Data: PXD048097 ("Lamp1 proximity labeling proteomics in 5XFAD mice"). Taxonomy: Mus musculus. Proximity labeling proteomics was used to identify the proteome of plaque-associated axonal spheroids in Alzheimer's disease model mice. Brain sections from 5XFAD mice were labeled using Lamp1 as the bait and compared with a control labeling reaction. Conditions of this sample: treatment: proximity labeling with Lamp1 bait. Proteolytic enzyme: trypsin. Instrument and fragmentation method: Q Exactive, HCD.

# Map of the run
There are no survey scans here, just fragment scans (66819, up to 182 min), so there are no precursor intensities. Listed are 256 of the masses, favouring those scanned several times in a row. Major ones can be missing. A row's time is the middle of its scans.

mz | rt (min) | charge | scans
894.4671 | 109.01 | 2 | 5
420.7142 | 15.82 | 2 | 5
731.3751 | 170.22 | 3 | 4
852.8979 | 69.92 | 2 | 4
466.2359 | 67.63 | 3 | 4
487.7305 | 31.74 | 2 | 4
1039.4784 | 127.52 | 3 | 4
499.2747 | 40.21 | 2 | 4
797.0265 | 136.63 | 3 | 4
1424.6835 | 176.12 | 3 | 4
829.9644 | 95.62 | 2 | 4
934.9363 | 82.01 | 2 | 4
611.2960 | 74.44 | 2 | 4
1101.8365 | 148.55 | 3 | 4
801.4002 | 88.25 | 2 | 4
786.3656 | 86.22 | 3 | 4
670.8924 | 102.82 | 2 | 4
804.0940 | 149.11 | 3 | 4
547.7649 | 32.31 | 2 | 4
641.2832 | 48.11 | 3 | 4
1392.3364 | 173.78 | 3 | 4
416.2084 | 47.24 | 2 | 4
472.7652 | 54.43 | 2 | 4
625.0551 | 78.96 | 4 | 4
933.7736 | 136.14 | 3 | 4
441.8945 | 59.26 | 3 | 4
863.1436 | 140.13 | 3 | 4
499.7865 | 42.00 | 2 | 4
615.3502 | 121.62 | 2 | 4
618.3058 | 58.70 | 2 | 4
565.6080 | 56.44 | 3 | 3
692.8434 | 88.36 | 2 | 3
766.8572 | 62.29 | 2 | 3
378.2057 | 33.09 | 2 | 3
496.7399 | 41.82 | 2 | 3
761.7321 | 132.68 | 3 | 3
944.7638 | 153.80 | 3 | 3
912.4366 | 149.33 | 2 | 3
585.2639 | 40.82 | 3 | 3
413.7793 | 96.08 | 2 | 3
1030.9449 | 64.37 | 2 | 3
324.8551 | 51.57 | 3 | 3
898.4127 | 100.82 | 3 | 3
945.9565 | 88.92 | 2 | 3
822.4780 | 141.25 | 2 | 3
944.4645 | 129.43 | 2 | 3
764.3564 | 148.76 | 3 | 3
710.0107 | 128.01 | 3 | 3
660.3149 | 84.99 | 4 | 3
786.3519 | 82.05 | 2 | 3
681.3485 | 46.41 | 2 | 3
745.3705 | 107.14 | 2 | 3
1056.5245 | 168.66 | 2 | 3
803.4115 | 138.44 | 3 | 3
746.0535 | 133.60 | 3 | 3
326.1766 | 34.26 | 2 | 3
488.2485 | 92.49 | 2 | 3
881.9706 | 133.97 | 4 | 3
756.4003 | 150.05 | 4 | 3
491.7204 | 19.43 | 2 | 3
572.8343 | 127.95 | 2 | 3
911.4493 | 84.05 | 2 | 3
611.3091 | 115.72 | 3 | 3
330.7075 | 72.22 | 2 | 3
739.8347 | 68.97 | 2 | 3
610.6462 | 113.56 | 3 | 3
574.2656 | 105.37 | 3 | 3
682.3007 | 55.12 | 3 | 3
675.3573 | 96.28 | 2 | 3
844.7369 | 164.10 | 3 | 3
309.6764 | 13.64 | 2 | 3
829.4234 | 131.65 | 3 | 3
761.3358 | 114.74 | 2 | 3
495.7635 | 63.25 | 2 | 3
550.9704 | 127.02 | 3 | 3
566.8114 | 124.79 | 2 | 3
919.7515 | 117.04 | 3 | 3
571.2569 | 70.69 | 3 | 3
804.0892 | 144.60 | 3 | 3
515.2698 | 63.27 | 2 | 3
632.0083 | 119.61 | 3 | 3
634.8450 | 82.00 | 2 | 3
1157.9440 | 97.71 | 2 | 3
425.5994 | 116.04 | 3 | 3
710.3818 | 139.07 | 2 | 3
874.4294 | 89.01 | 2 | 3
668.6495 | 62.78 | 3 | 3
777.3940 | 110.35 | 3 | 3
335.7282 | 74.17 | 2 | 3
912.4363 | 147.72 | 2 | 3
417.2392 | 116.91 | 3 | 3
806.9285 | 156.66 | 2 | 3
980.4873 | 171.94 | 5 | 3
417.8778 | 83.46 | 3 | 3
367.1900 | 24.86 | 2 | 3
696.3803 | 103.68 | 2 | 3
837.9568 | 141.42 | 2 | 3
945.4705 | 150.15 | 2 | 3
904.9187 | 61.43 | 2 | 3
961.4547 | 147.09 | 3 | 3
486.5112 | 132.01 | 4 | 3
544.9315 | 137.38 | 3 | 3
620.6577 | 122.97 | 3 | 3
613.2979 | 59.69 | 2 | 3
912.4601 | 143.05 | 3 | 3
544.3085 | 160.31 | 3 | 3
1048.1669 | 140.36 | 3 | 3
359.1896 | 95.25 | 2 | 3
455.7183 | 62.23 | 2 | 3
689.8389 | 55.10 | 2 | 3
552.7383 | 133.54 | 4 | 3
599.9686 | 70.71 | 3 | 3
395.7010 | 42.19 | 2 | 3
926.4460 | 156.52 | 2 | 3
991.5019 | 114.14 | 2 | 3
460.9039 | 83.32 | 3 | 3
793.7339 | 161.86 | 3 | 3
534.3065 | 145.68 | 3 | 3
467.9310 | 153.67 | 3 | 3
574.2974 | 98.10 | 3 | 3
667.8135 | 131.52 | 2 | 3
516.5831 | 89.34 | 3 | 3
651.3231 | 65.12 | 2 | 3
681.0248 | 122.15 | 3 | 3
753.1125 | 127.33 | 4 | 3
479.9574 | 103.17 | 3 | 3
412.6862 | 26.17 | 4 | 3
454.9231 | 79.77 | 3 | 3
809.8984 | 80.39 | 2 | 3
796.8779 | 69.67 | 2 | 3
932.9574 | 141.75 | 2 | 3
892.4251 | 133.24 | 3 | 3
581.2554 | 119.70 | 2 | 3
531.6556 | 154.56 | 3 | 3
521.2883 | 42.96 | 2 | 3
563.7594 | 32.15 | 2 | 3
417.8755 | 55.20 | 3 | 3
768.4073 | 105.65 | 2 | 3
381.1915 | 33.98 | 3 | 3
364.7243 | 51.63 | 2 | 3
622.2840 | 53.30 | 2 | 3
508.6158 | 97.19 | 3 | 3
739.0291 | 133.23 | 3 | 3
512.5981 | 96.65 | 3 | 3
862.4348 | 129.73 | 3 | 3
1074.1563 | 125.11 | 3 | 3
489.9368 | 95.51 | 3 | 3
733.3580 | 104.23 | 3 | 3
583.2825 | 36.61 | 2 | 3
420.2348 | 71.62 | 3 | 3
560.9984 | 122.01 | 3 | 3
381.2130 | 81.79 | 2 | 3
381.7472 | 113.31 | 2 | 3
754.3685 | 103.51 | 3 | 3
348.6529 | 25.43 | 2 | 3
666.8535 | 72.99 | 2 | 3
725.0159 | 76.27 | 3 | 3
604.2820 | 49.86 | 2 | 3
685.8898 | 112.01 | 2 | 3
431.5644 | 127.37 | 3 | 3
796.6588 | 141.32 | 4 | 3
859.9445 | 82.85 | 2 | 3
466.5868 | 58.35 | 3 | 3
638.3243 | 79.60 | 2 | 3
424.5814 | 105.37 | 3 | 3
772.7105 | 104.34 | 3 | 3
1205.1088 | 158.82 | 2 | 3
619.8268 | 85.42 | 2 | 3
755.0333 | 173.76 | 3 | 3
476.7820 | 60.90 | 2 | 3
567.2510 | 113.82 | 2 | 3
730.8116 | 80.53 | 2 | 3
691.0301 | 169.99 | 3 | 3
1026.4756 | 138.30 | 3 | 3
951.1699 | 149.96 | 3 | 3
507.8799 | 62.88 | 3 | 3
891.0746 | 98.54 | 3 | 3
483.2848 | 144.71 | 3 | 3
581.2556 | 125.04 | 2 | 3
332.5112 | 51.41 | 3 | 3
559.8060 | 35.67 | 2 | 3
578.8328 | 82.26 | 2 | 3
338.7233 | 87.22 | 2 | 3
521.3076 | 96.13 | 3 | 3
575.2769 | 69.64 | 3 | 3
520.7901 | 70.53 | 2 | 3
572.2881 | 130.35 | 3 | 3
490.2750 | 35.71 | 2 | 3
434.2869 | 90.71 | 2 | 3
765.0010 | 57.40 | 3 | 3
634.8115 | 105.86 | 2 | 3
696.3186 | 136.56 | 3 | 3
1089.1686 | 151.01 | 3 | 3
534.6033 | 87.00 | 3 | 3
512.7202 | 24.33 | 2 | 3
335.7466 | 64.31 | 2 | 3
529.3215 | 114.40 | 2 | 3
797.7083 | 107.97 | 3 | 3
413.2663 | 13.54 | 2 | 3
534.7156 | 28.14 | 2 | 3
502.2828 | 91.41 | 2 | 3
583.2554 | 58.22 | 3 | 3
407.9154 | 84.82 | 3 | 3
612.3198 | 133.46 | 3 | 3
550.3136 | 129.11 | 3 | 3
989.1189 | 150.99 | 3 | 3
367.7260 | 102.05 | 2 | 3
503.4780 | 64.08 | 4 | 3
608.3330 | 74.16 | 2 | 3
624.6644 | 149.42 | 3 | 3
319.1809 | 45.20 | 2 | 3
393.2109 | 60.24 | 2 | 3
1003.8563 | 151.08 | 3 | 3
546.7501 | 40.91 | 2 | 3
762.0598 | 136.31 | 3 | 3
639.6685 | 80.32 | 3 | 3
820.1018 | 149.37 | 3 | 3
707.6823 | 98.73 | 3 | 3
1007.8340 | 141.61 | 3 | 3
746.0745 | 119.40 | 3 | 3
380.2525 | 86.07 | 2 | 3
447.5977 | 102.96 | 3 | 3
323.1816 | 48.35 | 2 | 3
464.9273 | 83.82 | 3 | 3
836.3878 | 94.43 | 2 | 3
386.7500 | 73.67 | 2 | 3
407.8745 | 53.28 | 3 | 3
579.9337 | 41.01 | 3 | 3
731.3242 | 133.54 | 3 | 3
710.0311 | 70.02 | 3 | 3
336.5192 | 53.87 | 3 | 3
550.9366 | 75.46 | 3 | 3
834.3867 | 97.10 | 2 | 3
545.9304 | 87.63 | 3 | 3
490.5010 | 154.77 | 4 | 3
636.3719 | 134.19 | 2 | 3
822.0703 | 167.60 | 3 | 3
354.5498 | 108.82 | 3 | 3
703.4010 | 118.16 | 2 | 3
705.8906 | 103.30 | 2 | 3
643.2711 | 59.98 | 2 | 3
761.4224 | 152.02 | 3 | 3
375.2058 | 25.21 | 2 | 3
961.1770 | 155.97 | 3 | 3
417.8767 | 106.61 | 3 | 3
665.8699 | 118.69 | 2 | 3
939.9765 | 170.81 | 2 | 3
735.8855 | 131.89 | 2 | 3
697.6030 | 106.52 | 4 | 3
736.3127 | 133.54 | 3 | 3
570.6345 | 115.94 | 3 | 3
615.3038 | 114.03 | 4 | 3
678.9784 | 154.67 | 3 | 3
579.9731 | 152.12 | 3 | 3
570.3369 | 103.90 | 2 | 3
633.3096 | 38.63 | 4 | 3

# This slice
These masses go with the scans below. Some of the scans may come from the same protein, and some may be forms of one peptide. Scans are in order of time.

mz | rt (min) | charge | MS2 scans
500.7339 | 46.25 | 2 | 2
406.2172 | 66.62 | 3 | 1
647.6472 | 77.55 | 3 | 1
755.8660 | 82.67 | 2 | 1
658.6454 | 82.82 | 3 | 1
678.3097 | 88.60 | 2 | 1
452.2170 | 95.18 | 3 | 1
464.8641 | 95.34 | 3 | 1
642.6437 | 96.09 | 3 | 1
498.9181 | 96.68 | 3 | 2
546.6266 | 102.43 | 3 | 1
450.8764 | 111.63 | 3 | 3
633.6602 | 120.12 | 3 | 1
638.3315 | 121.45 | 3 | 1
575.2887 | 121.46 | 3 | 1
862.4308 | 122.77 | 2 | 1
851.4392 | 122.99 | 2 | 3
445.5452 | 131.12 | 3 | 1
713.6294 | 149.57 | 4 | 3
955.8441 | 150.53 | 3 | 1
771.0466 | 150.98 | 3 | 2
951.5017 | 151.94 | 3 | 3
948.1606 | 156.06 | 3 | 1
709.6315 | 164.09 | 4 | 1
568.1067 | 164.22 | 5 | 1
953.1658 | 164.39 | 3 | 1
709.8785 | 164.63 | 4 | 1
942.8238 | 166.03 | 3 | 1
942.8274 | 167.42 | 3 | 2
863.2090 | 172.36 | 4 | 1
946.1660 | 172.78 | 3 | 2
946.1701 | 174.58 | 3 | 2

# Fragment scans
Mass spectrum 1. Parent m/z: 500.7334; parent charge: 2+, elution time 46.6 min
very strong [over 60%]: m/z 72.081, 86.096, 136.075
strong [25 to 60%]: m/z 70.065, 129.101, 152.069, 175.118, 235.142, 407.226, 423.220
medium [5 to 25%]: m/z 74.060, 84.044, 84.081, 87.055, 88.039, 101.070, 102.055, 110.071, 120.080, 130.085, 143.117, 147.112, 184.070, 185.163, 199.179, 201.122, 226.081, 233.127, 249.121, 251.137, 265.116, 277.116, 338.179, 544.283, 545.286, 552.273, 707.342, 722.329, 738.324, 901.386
Best match: VYAEDP(ox)YK (uncertain, 60%)
Interpreted peaks: 147.112 [y1], 423.220 [y3], 738.324 [y6], 901.386 [y7], 129.101 [y1-H2O], 130.085 [y1-NH3], 235.142 [a2], 249.121 [int(P(ox)Y-CO)], 277.116 [int(P(ox)Y)], 70.065 [imm(P)], 72.081 [imm(V)], 84.044 [imm(E-H2O)], 84.081 [imm(K-NH3)], 88.039 [imm(D)], 102.055 [imm(E)], 136.075 [imm(Y)]

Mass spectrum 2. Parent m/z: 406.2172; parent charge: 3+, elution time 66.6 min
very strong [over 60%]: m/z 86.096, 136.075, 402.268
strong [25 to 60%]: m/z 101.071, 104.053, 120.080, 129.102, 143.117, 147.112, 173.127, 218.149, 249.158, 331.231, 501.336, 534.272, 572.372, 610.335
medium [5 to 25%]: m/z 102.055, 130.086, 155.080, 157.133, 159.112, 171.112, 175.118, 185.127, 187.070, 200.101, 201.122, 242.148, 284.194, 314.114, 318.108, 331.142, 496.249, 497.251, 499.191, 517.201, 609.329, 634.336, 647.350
Best match: QAMGEQAVALAK (secure, 99%)
Interpreted peaks: 147.112 [y1], 218.149 [y2], 331.231 [y3], 402.268 [y4], 501.336 [y5], 572.372 [y6], 200.101 [b2], 331.142 [b3], 517.201 [b5], 129.102 [y1-H2O], 130.086 [y1-NH3], 201.122 [y2-NH3], 314.114 [b3-NH3], 499.191 [b5-H2O], 101.071 [a1], 143.117 [int(AV-CO)], 157.133 [int(AL-CO)], 171.112 [int(AV)], 185.127 [int(AL)], 187.070 [int(GE)], 242.148 [int(AVA)], 284.194 [int(VAL)], 318.108 [int(MGE)], 86.096 [imm(L/I)], 102.055 [imm(E)], 104.053 [imm(M)]

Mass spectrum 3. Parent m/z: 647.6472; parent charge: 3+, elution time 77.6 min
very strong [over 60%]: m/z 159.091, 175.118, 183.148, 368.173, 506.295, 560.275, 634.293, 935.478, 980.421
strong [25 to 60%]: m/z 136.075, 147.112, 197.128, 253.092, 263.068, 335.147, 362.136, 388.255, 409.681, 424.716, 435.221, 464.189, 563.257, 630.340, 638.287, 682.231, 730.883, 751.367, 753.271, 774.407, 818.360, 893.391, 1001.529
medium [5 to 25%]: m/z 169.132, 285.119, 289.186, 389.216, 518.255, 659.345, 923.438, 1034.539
Best match: HKQEDIPISGW(ox)AVEC(cam)R (favoured, 75%)
Interpreted peaks: 175.118 [y1], 335.147 [y2], 464.189 [y3], 563.257 [y4], 634.293 [y5], 893.391 [y7], 980.421 [y8], 638.287 [b5], 751.367 [b6], 424.716 [b7++], 818.360 [y6-H2O], 409.681 [y6-H2O++], 159.091 [imm(W)]

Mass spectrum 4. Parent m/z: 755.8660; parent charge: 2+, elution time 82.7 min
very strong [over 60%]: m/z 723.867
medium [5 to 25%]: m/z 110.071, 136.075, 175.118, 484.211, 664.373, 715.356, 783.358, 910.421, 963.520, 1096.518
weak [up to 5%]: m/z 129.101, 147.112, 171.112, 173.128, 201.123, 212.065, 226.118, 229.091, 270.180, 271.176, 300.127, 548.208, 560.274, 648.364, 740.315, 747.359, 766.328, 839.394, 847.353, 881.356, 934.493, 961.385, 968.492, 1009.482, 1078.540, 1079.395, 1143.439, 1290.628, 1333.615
Best match: RM(ox)EDALDNYVIR (probable, 90%)
Interpreted peaks: 175.118 [y1], 664.373 [y5], 963.520 [y8], 1078.540 [y9], 548.208 [b4], 847.353 [b7], 271.176 [y2-NH3], 1290.628 [y11-CH4SO], 484.211 [b4-CH4SO], 783.358 [b7-CH4SO], 723.867 [precursor-CH4SO++], 136.075 [imm(Y)]
Looks chimeric with: MGVQSVAVYSEADR, 2+, precursor 756.36. Ions: 740.315 [y6], 910.421 [y8], 1009.482 [y9], 1096.518 [y10]

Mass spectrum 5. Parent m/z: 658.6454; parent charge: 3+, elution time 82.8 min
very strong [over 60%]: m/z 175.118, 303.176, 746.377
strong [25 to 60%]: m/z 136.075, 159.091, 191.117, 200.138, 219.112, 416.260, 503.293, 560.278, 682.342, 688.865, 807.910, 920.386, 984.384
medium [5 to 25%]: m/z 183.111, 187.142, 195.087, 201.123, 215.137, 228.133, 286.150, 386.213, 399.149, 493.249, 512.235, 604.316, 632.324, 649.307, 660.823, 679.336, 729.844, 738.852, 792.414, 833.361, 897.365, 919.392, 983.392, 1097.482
Best match: HGNALWLNEREC(triox)SIQR (probable, 90%)
Interpreted peaks: 175.118 [y1], 303.176 [y2], 416.260 [y3], 503.293 [y4], 195.087 [b2], 493.249 [b5], 792.414 [b7], 660.823 [b11++], 286.150 [y2-NH3], 159.091 [imm(W)]

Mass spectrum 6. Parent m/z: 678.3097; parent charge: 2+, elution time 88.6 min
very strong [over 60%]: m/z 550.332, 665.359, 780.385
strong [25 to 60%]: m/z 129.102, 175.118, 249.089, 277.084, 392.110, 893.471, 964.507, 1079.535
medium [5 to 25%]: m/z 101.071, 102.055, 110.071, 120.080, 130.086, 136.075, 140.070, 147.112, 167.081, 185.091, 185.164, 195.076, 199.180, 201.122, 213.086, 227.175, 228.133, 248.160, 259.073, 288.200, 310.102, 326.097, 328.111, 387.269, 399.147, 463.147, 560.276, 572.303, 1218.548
Best match: M(ox)EDALDN(deam)YVIR (secure, 99%)
Interpreted peaks: 175.118 [y1], 288.200 [y2], 387.269 [y3], 550.332 [y4], 665.359 [y5], 780.385 [y6], 893.471 [y7], 964.507 [y8], 1079.535 [y9], 277.084 [b2], 392.110 [b3], 463.147 [b4], 213.086 [b2-CH4SO], 259.073 [b2-H2O], 328.111 [b3-CH4SO], 399.147 [b4-CH4SO], 249.089 [a2], 102.055 [imm(E)], 136.075 [imm(Y)]

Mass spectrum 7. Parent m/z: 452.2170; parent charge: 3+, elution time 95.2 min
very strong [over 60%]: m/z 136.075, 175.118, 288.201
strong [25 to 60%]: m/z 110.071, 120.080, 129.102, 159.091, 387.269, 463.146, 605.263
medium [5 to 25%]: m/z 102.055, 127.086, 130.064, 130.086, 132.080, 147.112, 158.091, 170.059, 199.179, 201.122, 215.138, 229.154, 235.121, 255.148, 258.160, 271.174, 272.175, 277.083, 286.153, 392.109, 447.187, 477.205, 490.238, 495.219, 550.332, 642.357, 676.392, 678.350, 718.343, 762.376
Compared with scan 6, this peptide measures about 0.98 Da lighter. Shared peaks include scan 6's b2, b3, b4, y1, y2, y3 and y4.
Best match: M(ox)EDALDNYVIR (secure, 99%)
Interpreted peaks: 175.118 [y1], 288.201 [y2], 387.269 [y3], 550.332 [y4], 277.083 [b2], 392.109 [b3], 463.146 [b4], 158.091 [y1-NH3], 271.174 [y2-NH3], 762.376 [y6-NH3], 102.055 [imm(E)], 136.075 [imm(Y)]

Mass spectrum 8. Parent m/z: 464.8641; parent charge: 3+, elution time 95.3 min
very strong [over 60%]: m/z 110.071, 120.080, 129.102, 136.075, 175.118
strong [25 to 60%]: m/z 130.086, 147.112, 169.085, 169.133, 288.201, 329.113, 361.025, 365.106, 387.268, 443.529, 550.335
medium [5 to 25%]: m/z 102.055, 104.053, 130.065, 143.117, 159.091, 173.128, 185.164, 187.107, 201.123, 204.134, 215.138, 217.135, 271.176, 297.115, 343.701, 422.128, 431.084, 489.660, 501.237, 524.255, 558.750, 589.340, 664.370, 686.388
Against scan 7, this peptide measures about 37.94 Da heavier. The peaks in common include scan 7's y1, y2, y3 and y4.
Best match: M(ox)EDALDNYVIR plus a calcium ion in place of two protons (+37.947 Da), site not determined (probable, 90%)
Interpreted peaks: 175.118 [y1], 288.201 [y2], 387.268 [y3], 550.335 [y4], 664.370 [y5], 501.237 [y8++], 558.750 [y9++], 271.176 [y2-NH3], 443.529 [precursor-CH4SO+++], 431.084 [int(D(ca)NY)], 102.055 [imm(E)], 104.053 [imm(M)], 136.075 [imm(Y)]

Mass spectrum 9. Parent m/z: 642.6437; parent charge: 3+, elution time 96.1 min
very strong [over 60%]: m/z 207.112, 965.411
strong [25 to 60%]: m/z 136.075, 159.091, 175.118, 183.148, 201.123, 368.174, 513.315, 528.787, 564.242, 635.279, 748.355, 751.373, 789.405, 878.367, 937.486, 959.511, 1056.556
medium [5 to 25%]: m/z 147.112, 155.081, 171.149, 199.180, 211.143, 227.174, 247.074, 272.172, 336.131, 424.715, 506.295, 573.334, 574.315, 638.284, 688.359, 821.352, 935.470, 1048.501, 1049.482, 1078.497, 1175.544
Best match: no confident match

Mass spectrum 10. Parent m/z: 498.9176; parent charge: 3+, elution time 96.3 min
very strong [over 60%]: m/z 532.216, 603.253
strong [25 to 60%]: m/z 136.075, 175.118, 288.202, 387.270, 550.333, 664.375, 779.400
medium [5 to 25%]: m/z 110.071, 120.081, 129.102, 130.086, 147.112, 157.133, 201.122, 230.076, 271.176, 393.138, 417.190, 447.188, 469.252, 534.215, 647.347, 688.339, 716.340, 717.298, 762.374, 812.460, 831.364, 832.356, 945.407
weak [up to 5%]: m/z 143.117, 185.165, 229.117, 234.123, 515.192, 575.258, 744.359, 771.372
Against scan 4, this peptide measures about 15.99 Da lighter. The peaks in common include scan 4's y1 and y5. Shifted by that mass: that scan's b4 to 532.216, b7 to 831.364.
Best match: RMEDALDNYVIR (secure, 99%)
Interpreted peaks: 175.118 [y1], 288.202 [y2], 387.270 [y3], 550.333 [y4], 664.375 [y5], 779.400 [y6], 417.190 [b3], 532.216 [b4], 603.253 [b5], 716.340 [b6], 831.364 [b7], 945.407 [b8], 271.176 [y2-NH3], 647.347 [y5-NH3], 762.374 [y6-NH3], 515.192 [b4-NH3], 575.258 [a5], 688.339 [a6], 201.122 [int(LD-CO)], 229.117 [int(LD)], 230.076 [int(DN)], 393.138 [int(DNY)], 136.075 [imm(Y)]

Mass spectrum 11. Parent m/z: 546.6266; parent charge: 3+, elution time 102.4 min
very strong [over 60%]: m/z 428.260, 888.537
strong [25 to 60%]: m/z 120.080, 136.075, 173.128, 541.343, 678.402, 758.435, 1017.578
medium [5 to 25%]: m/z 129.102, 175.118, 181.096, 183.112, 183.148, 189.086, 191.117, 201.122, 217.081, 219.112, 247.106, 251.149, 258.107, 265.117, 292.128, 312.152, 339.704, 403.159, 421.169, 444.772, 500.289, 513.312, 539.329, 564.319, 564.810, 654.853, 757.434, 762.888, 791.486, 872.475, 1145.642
Best match: LSQ(deam)YQEPIHLPGVR (secure, 98%)
Interpreted peaks: 175.118 [y1], 428.260 [y4], 541.343 [y5], 678.402 [y6], 339.704 [y6++], 791.486 [y7], 888.537 [y8], 444.772 [y8++], 1017.578 [y9], 1145.642 [y10], 654.853 [y11++], 762.888 [y13++], 201.122 [b2], 500.289 [y9-H2O++], 564.319 [y10-H2O++], 564.810 [y10-NH3++], 183.112 [b2-H2O], 312.152 [b3-H2O], 173.128 [a2], 189.086 [int(SQ(deam)-CO)], 217.081 [int(SQ(deam))], 251.149 [int(IH)], 258.107 [int(QE)], 292.128 [int(YQ)], 421.169 [int(Q(deam)YQ)], 136.075 [imm(Y)]

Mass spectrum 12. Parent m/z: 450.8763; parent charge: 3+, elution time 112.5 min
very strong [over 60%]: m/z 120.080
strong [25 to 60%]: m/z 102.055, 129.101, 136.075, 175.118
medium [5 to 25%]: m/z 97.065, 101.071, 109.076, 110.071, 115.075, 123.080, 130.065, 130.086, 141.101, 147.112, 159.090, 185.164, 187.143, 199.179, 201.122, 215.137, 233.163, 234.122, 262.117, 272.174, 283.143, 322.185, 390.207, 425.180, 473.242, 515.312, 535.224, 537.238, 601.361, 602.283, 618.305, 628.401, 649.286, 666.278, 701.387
Best match: NFYFLEM(ox)NTR (secure, 99%)
Interpreted peaks: 175.118 [y1], 390.207 [y3], 537.238 [y4], 666.278 [y5], 262.117 [b2], 425.180 [b3], 473.242 [y4-CH4SO], 602.283 [y5-CH4SO], 234.122 [a2], 102.055 [imm(E)], 120.080 [imm(F)], 136.075 [imm(Y)]

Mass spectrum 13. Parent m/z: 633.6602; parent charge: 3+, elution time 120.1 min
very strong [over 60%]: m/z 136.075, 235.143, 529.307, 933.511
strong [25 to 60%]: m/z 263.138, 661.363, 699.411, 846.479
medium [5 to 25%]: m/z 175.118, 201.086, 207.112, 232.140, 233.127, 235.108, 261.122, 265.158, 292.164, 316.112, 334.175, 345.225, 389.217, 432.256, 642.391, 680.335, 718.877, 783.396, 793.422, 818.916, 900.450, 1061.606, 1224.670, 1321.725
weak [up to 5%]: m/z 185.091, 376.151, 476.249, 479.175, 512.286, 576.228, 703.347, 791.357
Best match: VYAEDPYKSFGLPSIGR (secure, 99%)
Interpreted peaks: 175.118 [y1], 232.140 [y2], 345.225 [y3], 432.256 [y4], 529.307 [y5], 265.158 [y5++], 642.391 [y6], 699.411 [y7], 846.479 [y8], 933.511 [y9], 1061.606 [y10], 1224.670 [y11], 1321.725 [y12], 661.363 [y12++], 718.877 [y13++], 783.396 [y14++], 818.916 [y15++], 900.450 [y16++], 263.138 [b2], 334.175 [b3], 512.286 [y5-NH3], 235.143 [a2], 185.091 [int(PS)], 201.086 [int(AE)], 207.112 [int(YA-CO)], 233.127 [int(PY-CO)], 235.108 [int(YA)], 261.122 [int(PY)], 292.164 [int(YK)], 316.112 [int(AED)], 376.151 [int(DPY)], 389.217 [int(PYK)], 476.249 [int(PYKS)], 479.175 [int(YAED)], 680.335 [int(PYKSFG)], 136.075 [imm(Y)]

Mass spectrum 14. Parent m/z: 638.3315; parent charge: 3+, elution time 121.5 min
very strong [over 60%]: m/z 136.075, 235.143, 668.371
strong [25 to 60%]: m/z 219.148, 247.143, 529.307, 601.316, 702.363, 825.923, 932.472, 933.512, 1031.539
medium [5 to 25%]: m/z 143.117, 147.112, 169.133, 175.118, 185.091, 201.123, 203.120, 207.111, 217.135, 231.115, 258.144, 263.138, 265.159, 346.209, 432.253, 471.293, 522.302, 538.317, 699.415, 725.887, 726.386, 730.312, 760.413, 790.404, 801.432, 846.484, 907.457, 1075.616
Compared with scan 13, this peptide measures about 14.01 Da heavier. Shared peaks include that scan's b2, y1, y4, y5, y5++, y7, y8 and y9. Shifted by that mass, divided by the ion's charge: that scan's y10 to 1075.616, y12++ to 668.371, y13++ to 725.887, y14++ to 790.404, y15++ to 825.923.
Best match: VYAEDPYK(me)SFGLPSIGR (probable, 90%)
Interpreted peaks: 175.118 [y1], 432.253 [y4], 529.307 [y5], 265.159 [y5++], 699.415 [y7], 846.484 [y8], 933.512 [y9], 1075.616 [y10], 538.317 [y10++], 668.371 [y12++], 725.887 [y13++], 790.404 [y14++], 825.923 [y15++], 907.457 [y16++], 263.138 [b2], 235.143 [a2], 185.091 [int(PS)], 201.123 [int(SI)], 258.144 [int(SIG)], 136.075 [imm(Y)], 726.386 [y13++ 13C]

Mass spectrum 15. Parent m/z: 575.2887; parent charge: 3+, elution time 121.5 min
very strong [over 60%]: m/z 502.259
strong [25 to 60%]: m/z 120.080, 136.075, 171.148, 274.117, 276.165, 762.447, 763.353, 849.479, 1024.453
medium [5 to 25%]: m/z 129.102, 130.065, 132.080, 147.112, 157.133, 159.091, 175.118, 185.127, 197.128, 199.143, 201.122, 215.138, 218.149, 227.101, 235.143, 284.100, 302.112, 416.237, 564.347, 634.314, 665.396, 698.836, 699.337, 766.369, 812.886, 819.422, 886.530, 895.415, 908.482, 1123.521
Best match: VVEEAPSIFLDPETR, carrying a sodium ion in place of a proton (+21.982 Da) at an undetermined site (uncertain, 40%)
Interpreted peaks: 175.118 [y1], 276.165 [y2], 502.259 [y4], 698.836 [y12++], 763.353 [y13++], 812.886 [y14++], 199.143 [b2], 171.148 [a2], 120.080 [imm(F)], 699.337 [y12++ 13C]

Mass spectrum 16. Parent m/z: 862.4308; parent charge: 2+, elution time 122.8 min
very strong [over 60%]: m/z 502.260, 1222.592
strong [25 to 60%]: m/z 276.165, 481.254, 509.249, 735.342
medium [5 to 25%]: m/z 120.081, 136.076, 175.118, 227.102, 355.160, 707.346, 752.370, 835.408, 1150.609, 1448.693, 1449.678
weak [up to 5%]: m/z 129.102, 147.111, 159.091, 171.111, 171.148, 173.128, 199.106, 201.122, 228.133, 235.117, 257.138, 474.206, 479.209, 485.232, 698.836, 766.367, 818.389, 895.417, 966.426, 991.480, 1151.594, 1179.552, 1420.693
Best match: unassigned

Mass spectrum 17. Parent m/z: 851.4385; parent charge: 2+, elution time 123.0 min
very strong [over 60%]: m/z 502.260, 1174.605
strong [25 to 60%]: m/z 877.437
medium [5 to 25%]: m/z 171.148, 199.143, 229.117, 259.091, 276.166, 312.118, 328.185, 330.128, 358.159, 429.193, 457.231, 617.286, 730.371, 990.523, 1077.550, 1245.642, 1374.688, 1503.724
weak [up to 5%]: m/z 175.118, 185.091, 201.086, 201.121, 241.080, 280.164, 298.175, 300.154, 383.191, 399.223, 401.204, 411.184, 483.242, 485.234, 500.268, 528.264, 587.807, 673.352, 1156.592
Best match: VVEEAPSIFLDPETR (secure, 99%)
Interpreted peaks: 175.118 [y1], 276.166 [y2], 502.260 [y4], 617.286 [y5], 730.371 [y6], 877.437 [y7], 990.523 [y8], 1077.550 [y9], 1174.605 [y10], 587.807 [y10++], 1245.642 [y11], 1374.688 [y12], 1503.724 [y13], 199.143 [b2], 328.185 [b3], 457.231 [b4], 528.264 [b5], 485.234 [y4-NH3], 1156.592 [y10-H2O], 171.148 [a2], 500.268 [a5], 185.091 [int(PS)], 201.086 [int(EA)], 201.121 [int(SI)], 229.117 [int(VE)], 241.080 [int(EE-H2O)], 259.091 [int(EE)], 280.164 [int(PSI-H2O)], 298.175 [int(PSI)], 312.118 [int(EEA-H2O)], 330.128 [int(EEA)], 358.159 [int(VEE)], 429.193 [int(VEEA)], 673.352 [int(PSIFLD)]

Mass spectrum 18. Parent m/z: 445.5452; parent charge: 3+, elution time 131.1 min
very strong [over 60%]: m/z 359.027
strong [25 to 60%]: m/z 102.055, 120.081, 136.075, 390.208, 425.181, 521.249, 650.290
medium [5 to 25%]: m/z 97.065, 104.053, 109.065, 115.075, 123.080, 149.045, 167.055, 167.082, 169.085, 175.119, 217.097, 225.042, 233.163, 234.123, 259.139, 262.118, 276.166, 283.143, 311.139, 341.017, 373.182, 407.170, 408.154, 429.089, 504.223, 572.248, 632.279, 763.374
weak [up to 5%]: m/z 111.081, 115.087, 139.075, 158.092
Against scan 12, this peptide measures about 15.99 Da lighter. Recurring here: that scan's b2, b3, y1 and y3. Shifted by that mass: scan 12's y4 to 521.249, y5 to 650.290.
Best match: NFYFLEMNTR (secure, 99%)
Interpreted peaks: 175.119 [y1], 276.166 [y2], 390.208 [y3], 521.249 [y4], 650.290 [y5], 763.374 [y6], 262.118 [b2], 425.181 [b3], 572.248 [b4], 158.092 [y1-NH3], 259.139 [y2-NH3], 373.182 [y3-NH3], 504.223 [y4-NH3], 632.279 [y5-H2O], 407.170 [b3-H2O], 408.154 [b3-NH3], 234.123 [a2], 283.143 [int(FY-CO)], 311.139 [int(FY)], 102.055 [imm(E)], 104.053 [imm(M)], 120.081 [imm(F)], 136.075 [imm(Y)]

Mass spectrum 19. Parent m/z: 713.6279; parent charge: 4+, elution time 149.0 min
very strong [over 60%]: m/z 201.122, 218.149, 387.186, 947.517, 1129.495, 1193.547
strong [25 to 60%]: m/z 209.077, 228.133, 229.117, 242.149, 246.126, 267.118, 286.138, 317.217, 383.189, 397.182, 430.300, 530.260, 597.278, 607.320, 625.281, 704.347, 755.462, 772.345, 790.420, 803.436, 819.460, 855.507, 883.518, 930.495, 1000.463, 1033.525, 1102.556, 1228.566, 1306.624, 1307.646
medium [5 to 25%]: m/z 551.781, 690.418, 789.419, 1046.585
Best match: LQVEHPVTEC(cam)ITGLDLVQEM(ox)ILVAK (secure, 99%)
Interpreted peaks: 218.149 [y2], 317.217 [y3], 430.300 [y4], 690.418 [y6], 819.460 [y7], 947.517 [y8], 1046.585 [y9], 242.149 [b2], 607.320 [b5], 803.436 [b7], 1033.525 [b9], 1193.547 [b10], 597.278 [b10++], 704.347 [b12++], 201.122 [y2-NH3], 755.462 [y7-CH4SO], 883.518 [y8-CH4SO], 930.495 [y8-NH3], 228.133 [int(QV)], 229.117 [int(VE)], 286.138 [int(GLD)], 387.186 [int(TGLD)]

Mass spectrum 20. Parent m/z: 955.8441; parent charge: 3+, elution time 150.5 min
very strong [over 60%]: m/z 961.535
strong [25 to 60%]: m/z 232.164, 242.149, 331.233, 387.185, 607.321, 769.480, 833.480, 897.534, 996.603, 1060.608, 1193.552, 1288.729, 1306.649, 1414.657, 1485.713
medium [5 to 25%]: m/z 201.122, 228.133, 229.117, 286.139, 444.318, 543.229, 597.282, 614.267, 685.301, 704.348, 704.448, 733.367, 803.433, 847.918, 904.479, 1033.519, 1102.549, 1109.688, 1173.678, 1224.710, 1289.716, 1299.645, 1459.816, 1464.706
Best match: no peptide assigned

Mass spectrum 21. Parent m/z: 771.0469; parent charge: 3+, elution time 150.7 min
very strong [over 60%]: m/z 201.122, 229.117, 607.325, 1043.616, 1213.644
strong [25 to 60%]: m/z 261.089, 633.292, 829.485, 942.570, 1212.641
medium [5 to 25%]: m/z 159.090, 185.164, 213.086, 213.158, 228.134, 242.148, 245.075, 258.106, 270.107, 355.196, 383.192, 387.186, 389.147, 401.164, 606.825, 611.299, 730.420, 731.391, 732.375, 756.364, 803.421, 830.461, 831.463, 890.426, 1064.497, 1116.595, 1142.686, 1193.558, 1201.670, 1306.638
Compared with scan 19, the neutral mass is about 540.36 Da lighter. Shared peaks include that scan's b2, b5 and b10.
Best match: LQVEHPVTEC(cam)ITGLDLVQEM (uncertain, 60%)
Interpreted peaks: 242.148 [b2], 607.325 [b5], 1193.558 [b10], 1306.638 [b11], 261.089 [y2-H2O], 389.147 [y3-H2O]

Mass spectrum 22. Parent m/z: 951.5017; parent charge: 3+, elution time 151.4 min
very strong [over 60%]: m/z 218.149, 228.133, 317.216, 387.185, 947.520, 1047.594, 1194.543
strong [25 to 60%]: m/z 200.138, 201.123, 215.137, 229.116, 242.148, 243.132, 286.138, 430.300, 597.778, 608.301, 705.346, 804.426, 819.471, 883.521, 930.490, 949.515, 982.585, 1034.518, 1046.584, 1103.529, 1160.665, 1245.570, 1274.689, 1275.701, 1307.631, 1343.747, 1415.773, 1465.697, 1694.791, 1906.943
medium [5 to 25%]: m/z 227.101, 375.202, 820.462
Compared with scan 19, the neutral mass is about 1.00 Da heavier. Recurring here: that scan's y2, y3, y4, y7, y8 and y9. Moved by the same mass, divided by the ion's charge: scan 19's b7 to 804.426, b9 to 1034.518, b10 to 1194.543, b10++ to 597.778.
Best match: LQ(deam)VEHPVTEC(cam)ITGLDLVQEM(ox)ILVAK (probable, 95%)
Interpreted peaks: 218.149 [y2], 317.216 [y3], 430.300 [y4], 819.471 [y7], 947.520 [y8], 1046.584 [y9], 1274.689 [y11], 243.132 [b2], 608.301 [b5], 705.346 [b6], 804.426 [b7], 1034.518 [b9], 1194.543 [b10], 597.778 [b10++], 1307.631 [b11], 1465.697 [b13], 200.138 [y2-H2O], 201.123 [y2-NH3], 883.521 [y8-CH4SO], 930.490 [y8-NH3], 982.585 [y9-CH4SO], 215.137 [a2], 228.133 [int(VQ)], 229.116 [int(Q(deam)V)], 286.138 [int(GLD)], 387.185 [int(TGLD)], 1047.594 [y9 13C], 1275.701 [y11 13C]

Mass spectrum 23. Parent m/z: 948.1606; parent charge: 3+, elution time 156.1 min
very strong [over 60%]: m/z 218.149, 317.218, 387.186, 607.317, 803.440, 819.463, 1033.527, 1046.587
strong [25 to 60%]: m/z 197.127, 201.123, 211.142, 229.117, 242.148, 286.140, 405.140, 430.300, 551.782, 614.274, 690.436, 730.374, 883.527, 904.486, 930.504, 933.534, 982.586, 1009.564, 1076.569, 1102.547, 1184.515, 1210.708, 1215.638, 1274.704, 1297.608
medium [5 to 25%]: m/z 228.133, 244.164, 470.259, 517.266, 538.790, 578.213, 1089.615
Compared with scan 19, the neutral mass is about 9.02 Da lighter. Recurring here: that scan's b5, b7, b9, y2, y3, y4, y7 and y9. Moved by the same mass: that scan's b10 to 1184.515.
Best match: LQVEHPVTEC(triox)ITGLDLVQEM(ox)ILVAK (probable, 90%)
Interpreted peaks: 218.149 [y2], 317.218 [y3], 430.300 [y4], 819.463 [y7], 1046.587 [y9], 1274.704 [y11], 242.148 [b2], 470.259 [b4], 607.317 [b5], 803.440 [b7], 904.486 [b8], 1033.527 [b9], 517.266 [b9++], 1184.515 [b10], 1297.608 [b11], 201.123 [y2-NH3], 883.527 [y8-CH4SO], 930.504 [y8-NH3], 982.586 [y9-CH4SO], 1210.708 [y11-CH4SO], 197.127 [int(PV)], 228.133 [int(QV)], 229.117 [int(VE)], 286.140 [int(GLD)], 387.186 [int(TGLD)], 405.140 [int(QEM(ox))], 578.213 [int(PVTEC(triox))]

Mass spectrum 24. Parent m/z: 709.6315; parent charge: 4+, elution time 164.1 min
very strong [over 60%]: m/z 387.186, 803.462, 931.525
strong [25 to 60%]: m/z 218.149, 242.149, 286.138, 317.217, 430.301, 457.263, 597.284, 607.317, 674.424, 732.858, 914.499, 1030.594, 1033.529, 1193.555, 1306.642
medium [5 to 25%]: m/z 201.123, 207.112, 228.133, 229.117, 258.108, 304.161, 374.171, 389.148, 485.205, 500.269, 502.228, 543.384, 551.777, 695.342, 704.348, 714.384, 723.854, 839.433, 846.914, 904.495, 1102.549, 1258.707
Relative to scan 19, this peptide measures about 15.99 Da lighter. Shared peaks include that scan's b5, b9, b10, b10++, b12++, y2, y3 and y4. Moved by the same mass: scan 19's y6 to 674.424, y7 to 803.462, y8 to 931.525, y9 to 1030.594.
Best match: LQVEHPVTEC(cam)ITGLDLVQEMILVAK (secure, 99%)
Interpreted peaks: 218.149 [y2], 317.217 [y3], 430.301 [y4], 543.384 [y5], 674.424 [y6], 803.462 [y7], 931.525 [y8], 1030.594 [y9], 1258.707 [y11], 242.149 [b2], 607.317 [b5], 304.161 [b5++], 1033.529 [b9], 1193.555 [b10], 597.284 [b10++], 1306.642 [b11], 704.348 [b12++], 732.858 [b13++], 846.914 [b15++], 201.123 [y2-NH3], 914.499 [y8-NH3], 457.263 [y8-H2O++], 695.342 [b12-H2O++], 723.854 [b13-H2O++], 228.133 [int(QV)], 229.117 [int(VE)], 258.108 [int(QE)], 286.138 [int(GLD)], 374.171 [int(EMI)], 387.186 [int(TGLD)], 389.148 [int(QEM)], 502.228 [int(QEMI)]

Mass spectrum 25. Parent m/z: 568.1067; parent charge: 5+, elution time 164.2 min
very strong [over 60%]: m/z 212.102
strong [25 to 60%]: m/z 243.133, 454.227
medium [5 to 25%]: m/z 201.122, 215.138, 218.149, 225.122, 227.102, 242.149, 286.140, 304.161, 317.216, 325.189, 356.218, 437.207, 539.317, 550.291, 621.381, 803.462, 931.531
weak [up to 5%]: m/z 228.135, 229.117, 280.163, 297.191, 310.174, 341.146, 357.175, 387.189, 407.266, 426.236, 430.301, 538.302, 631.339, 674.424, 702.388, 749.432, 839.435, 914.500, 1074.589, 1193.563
Best match: LQVEHPVTEC(cam)ITGLDLVQEMILVAK selected as M+1 (probable, 90%)
Interpreted peaks: 218.149 [y2], 317.216 [y3], 430.301 [y4], 674.424 [y6], 803.462 [y7], 931.531 [y8], 242.149 [b2], 304.161 [b5++], 1193.563 [b10], 201.122 [y2-NH3], 914.500 [y8-NH3], 225.122 [b2-NH3]

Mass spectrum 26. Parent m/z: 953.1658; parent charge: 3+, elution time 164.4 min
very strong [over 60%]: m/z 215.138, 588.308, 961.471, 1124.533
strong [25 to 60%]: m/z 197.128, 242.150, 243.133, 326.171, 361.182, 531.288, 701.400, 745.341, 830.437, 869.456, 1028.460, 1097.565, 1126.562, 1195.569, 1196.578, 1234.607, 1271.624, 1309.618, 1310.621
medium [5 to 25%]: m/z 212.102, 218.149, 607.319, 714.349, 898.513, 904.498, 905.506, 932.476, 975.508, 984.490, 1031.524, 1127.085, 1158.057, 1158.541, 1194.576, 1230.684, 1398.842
Best match: LQVEHPVTEC(cam)ITGLDLVQEMILVAK plus a sodium ion in place of a proton (+21.982 Da), site not determined (outside chance, 35%)
Interpreted peaks: 218.149 [y2], 242.150 [b2], 607.319 [b5], 904.498 [b8], 1158.057 [b20++], 905.506 [b8 13C]

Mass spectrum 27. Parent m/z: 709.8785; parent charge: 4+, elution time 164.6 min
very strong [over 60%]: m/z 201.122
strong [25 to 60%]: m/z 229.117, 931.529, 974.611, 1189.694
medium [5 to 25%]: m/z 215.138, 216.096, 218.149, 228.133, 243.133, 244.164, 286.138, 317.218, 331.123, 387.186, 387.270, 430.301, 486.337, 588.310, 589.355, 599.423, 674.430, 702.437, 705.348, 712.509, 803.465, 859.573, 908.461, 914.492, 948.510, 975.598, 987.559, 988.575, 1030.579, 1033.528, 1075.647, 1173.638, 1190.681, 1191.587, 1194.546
Relative to scan 24, this peptide measures about 0.99 Da heavier. The peaks in common include scan 24's y2, y3, y4, y6, y7, y8 and y9. Moved by the same mass: scan 24's b2 to 243.133, b10 to 1194.546.
Best match: LQ(deam)VEHPVTEC(cam)ITGLDLVQEMILVAK (favoured, 75%); LQVEHPVTEC(cam)ITGLDLVQEMILVAK selected as M+1 (outside chance, 10%)
Interpreted peaks, assuming the first: 218.149 [y2], 317.218 [y3], 430.301 [y4], 674.430 [y6], 803.465 [y7], 931.529 [y8], 1030.579 [y9], 908.461 [y24+++], 243.133 [b2], 705.348 [b6], 1194.546 [b10], 201.122 [y2-NH3], 914.492 [y8-NH3], 215.138 [a2], 228.133 [int(VQ)], 229.117 [int(Q(deam)V)], 286.138 [int(GLD)], 387.186 [int(TGLD)]

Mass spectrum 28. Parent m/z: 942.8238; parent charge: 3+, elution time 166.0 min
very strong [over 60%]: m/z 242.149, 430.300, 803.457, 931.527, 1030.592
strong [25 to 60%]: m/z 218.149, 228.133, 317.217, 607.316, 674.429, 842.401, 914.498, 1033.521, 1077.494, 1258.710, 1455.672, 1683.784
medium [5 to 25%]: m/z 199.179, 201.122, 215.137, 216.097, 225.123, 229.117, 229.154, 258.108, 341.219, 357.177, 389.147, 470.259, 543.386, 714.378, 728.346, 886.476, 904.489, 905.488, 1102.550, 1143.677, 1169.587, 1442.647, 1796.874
Relative to scan 24, this peptide measures about 9.05 Da lighter. The peaks in common include that scan's y2, y3, y4, y5, y6, y8, y9 and y11. Shifted by that mass, divided by the ion's charge: that scan's b13++ to 728.346, b15++ to 842.401.
Best match: LQVEHPVTEC(triox)ITGLDLVQEMILVAK (probable, 85%)
Interpreted peaks: 218.149 [y2], 317.217 [y3], 430.300 [y4], 543.386 [y5], 674.429 [y6], 931.527 [y8], 1030.592 [y9], 1143.677 [y10], 1258.710 [y11], 242.149 [b2], 341.219 [b3], 470.259 [b4], 607.316 [b5], 904.489 [b8], 1033.521 [b9], 1455.672 [b13], 728.346 [b13++], 1683.784 [b15], 842.401 [b15++], 1796.874 [b16], 201.122 [y2-NH3], 914.498 [y8-NH3], 225.123 [b2-NH3], 886.476 [b8-H2O], 215.137 [int(IT)], 228.133 [int(QV)], 229.117 [int(VE)], 258.108 [int(QE)], 357.177 [int(QVE)], 389.147 [int(QEM)]

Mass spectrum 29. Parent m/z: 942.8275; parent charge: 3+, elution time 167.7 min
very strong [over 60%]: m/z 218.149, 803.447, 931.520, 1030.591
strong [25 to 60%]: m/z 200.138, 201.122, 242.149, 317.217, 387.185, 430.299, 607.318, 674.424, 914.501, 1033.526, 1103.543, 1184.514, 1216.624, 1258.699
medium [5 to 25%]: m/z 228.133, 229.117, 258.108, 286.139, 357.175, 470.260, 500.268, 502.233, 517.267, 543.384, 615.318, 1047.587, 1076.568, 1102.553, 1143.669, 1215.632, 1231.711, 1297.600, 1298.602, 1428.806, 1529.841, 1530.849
Same precursor as scan 28, but 2 min later. Shared peaks include that scan's y3, y4, y5, y6, y8, y9, y10 and y11.
Best match: LQVEHPVTEC(triox)ITGLDLVQEMILVAK (probable, 90%)
Interpreted peaks: 218.149 [y2], 317.217 [y3], 430.299 [y4], 543.384 [y5], 674.424 [y6], 931.520 [y8], 1030.591 [y9], 1143.669 [y10], 1258.699 [y11], 1428.806 [y13], 1529.841 [y14], 242.149 [b2], 470.260 [b4], 607.318 [b5], 1033.526 [b9], 517.267 [b9++], 1184.514 [b10], 1297.600 [b11], 200.138 [y2-H2O], 201.122 [y2-NH3], 914.501 [y8-NH3], 228.133 [int(QV)], 229.117 [int(VE)], 258.108 [int(QE)], 286.139 [int(GLD)], 357.175 [int(QVE)], 387.185 [int(TGLD)], 502.233 [int(QEMI)], 1298.602 [b11 13C], 1530.849 [y14 13C]

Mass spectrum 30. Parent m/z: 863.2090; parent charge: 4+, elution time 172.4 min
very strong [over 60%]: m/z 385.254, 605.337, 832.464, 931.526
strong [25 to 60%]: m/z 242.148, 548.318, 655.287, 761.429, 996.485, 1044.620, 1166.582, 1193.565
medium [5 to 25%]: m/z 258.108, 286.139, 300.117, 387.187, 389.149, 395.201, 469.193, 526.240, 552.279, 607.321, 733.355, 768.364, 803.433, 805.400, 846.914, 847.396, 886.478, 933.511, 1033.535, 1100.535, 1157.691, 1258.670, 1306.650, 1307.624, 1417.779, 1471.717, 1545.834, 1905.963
Against scan 24, the neutral mass is about 614.31 Da heavier. Shared peaks include scan 24's b2, b5, b9, b10, b11 and b15++. Moved by the same mass: that scan's y2 to 832.464 (y7 here), y3 to 931.526 (y8 here), y4 to 1044.620 (y9 here), y5 to 1157.691 (y10 here), y7 to 1417.779 (y12 here).
Best match: LQVEHPVTEC(cam)ITGLDLVQEMILVAK(fo)GYPLR (probable, 90%)
Interpreted peaks: 385.254 [y3], 548.318 [y4], 605.337 [y5], 761.429 [y6], 832.464 [y7], 931.526 [y8], 1044.620 [y9], 1157.691 [y10], 1417.779 [y12], 1545.834 [y13], 242.148 [b2], 607.321 [b5], 803.433 [b7], 1033.535 [b9], 1193.565 [b10], 1306.650 [b11], 846.914 [b15++], 886.478 [b8-H2O], 258.108 [int(QE)], 286.139 [int(GLD)], 387.187 [int(TGLD)], 389.149 [int(QEM)]

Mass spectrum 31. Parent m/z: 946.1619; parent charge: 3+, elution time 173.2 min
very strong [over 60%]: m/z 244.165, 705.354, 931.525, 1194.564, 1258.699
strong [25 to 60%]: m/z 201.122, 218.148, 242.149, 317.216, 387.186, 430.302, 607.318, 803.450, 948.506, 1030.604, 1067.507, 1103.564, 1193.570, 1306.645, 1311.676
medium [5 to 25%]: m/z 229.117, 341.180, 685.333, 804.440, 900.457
Best match: LQVEHPVTEC(cam)ITGLDLVQEMILVAK selected as M+1 (favoured, 80%)
Interpreted peaks: 218.148 [y2], 317.216 [y3], 430.302 [y4], 931.525 [y8], 1030.604 [y9], 1258.699 [y11], 242.149 [b2], 607.318 [b5], 803.450 [b7], 1193.570 [b10], 1306.645 [b11], 201.122 [y2-NH3], 229.117 [int(VE)], 387.186 [int(TGLD)], 1194.564 [b10 13C]

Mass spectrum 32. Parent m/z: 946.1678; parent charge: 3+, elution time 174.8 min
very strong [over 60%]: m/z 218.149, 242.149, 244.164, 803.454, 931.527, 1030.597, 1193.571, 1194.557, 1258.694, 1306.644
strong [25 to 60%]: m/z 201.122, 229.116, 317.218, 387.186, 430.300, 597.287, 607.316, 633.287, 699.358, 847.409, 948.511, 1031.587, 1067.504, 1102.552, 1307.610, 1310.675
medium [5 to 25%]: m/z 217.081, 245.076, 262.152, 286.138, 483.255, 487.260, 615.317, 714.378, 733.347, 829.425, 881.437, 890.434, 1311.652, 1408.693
Best match: LQVEHPVTEC(cam)ITGLDLVQEMILVAK selected as M+1 (uncertain, 50%)
Interpreted peaks: 218.149 [y2], 317.218 [y3], 430.300 [y4], 931.527 [y8], 1030.597 [y9], 1258.694 [y11], 242.149 [b2], 607.316 [b5], 803.454 [b7], 1193.571 [b10], 597.287 [b10++], 1306.644 [b11], 201.122 [y2-NH3], 229.116 [int(VE)], 286.138 [int(GLD)], 387.186 [int(TGLD)], 487.260 [int(EMIL)]

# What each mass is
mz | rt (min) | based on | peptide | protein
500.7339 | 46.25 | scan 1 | VYAEDP(ox)YK (uncertain) | Pcca, if the peptide is right
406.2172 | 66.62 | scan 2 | QAMGEQAVALAK | Pcca
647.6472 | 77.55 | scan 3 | HKQEDIPISGW(ox)AVEC(cam)R (uncertain) | Pcca, if the peptide is right
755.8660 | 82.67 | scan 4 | RM(ox)EDALDNYVIR | Pcca
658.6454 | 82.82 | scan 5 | HGNALWLNEREC(triox)SIQR | Pcca
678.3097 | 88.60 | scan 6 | M(ox)EDALDN(deam)YVIR | Pcca
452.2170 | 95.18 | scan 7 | M(ox)EDALDNYVIR | Pcca
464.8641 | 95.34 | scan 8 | M(ox)EDALDNYVIR, carrying a calcium ion in place of two protons (+37.947 Da) at an undetermined site | Pcca
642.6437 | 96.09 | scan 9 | unknown | -
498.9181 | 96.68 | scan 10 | RMEDALDNYVIR | Pcca
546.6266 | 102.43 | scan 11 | LSQ(deam)YQEPIHLPGVR | Pcca
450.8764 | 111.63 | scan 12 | NFYFLEM(ox)NTR | Pcca
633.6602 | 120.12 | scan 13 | VYAEDPYKSFGLPSIGR | Pcca
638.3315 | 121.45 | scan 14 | VYAEDPYK(me)SFGLPSIGR | Pcca
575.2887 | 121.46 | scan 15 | VVEEAPSIFLDPETR plus a sodium ion in place of a proton (+21.982 Da), site not determined (only a guess) | Pcca, if the peptide is right
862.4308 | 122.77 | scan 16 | unknown | -
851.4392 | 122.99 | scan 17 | VVEEAPSIFLDPETR | Pcca
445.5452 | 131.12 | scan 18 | NFYFLEMNTR | Pcca
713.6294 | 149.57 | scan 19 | LQVEHPVTEC(cam)ITGLDLVQEM(ox)ILVAK | Pcca
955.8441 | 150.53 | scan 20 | unknown | -
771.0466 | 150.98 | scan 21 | LQVEHPVTEC(cam)ITGLDLVQEM (uncertain) | Pcca, if the peptide is right
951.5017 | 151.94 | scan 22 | LQ(deam)VEHPVTEC(cam)ITGLDLVQEM(ox)ILVAK | Pcca
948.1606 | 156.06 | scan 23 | LQVEHPVTEC(triox)ITGLDLVQEM(ox)ILVAK | Pcca
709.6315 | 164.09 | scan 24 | LQVEHPVTEC(cam)ITGLDLVQEMILVAK | Pcca
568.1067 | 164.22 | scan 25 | LQVEHPVTEC(cam)ITGLDLVQEMILVAK selected as M+1 | Pcca
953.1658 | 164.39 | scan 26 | LQVEHPVTEC(cam)ITGLDLVQEMILVAK, carrying a sodium ion in place of a proton (+21.982 Da) at an undetermined site (only a guess) | Pcca, if the peptide is right
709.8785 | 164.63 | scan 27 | LQ(deam)VEHPVTEC(cam)ITGLDLVQEMILVAK (uncertain) | Pcca
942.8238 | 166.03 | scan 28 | LQVEHPVTEC(triox)ITGLDLVQEMILVAK | Pcca
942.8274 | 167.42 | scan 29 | LQVEHPVTEC(triox)ITGLDLVQEMILVAK | Pcca
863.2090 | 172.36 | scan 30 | LQVEHPVTEC(cam)ITGLDLVQEMILVAK(fo)GYPLR | Pcca
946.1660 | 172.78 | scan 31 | LQVEHPVTEC(cam)ITGLDLVQEMILVAK selected as M+1 (uncertain) | Pcca, if the peptide is right
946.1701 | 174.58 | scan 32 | LQVEHPVTEC(cam)ITGLDLVQEMILVAK selected as M+1 (uncertain) | Pcca, if the peptide is right

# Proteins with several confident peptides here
- Scans 2, 4, 5, 6, 7, 8, 10, 11, 12, 13, 14, 17, 18, 19, 22, 23, 24, 25, 27, 28, 29 and 30: 10 peptides of Propionyl-CoA carboxylase alpha chain, mitochondrial (Pcca, Q91ZA3). These scans cover residues 275-290, 295-321, 340-379, 396-426 and 461-472 of its 724 residues. Scans 1, 3, 15, 21, 26, 31 and 32 may belong here too.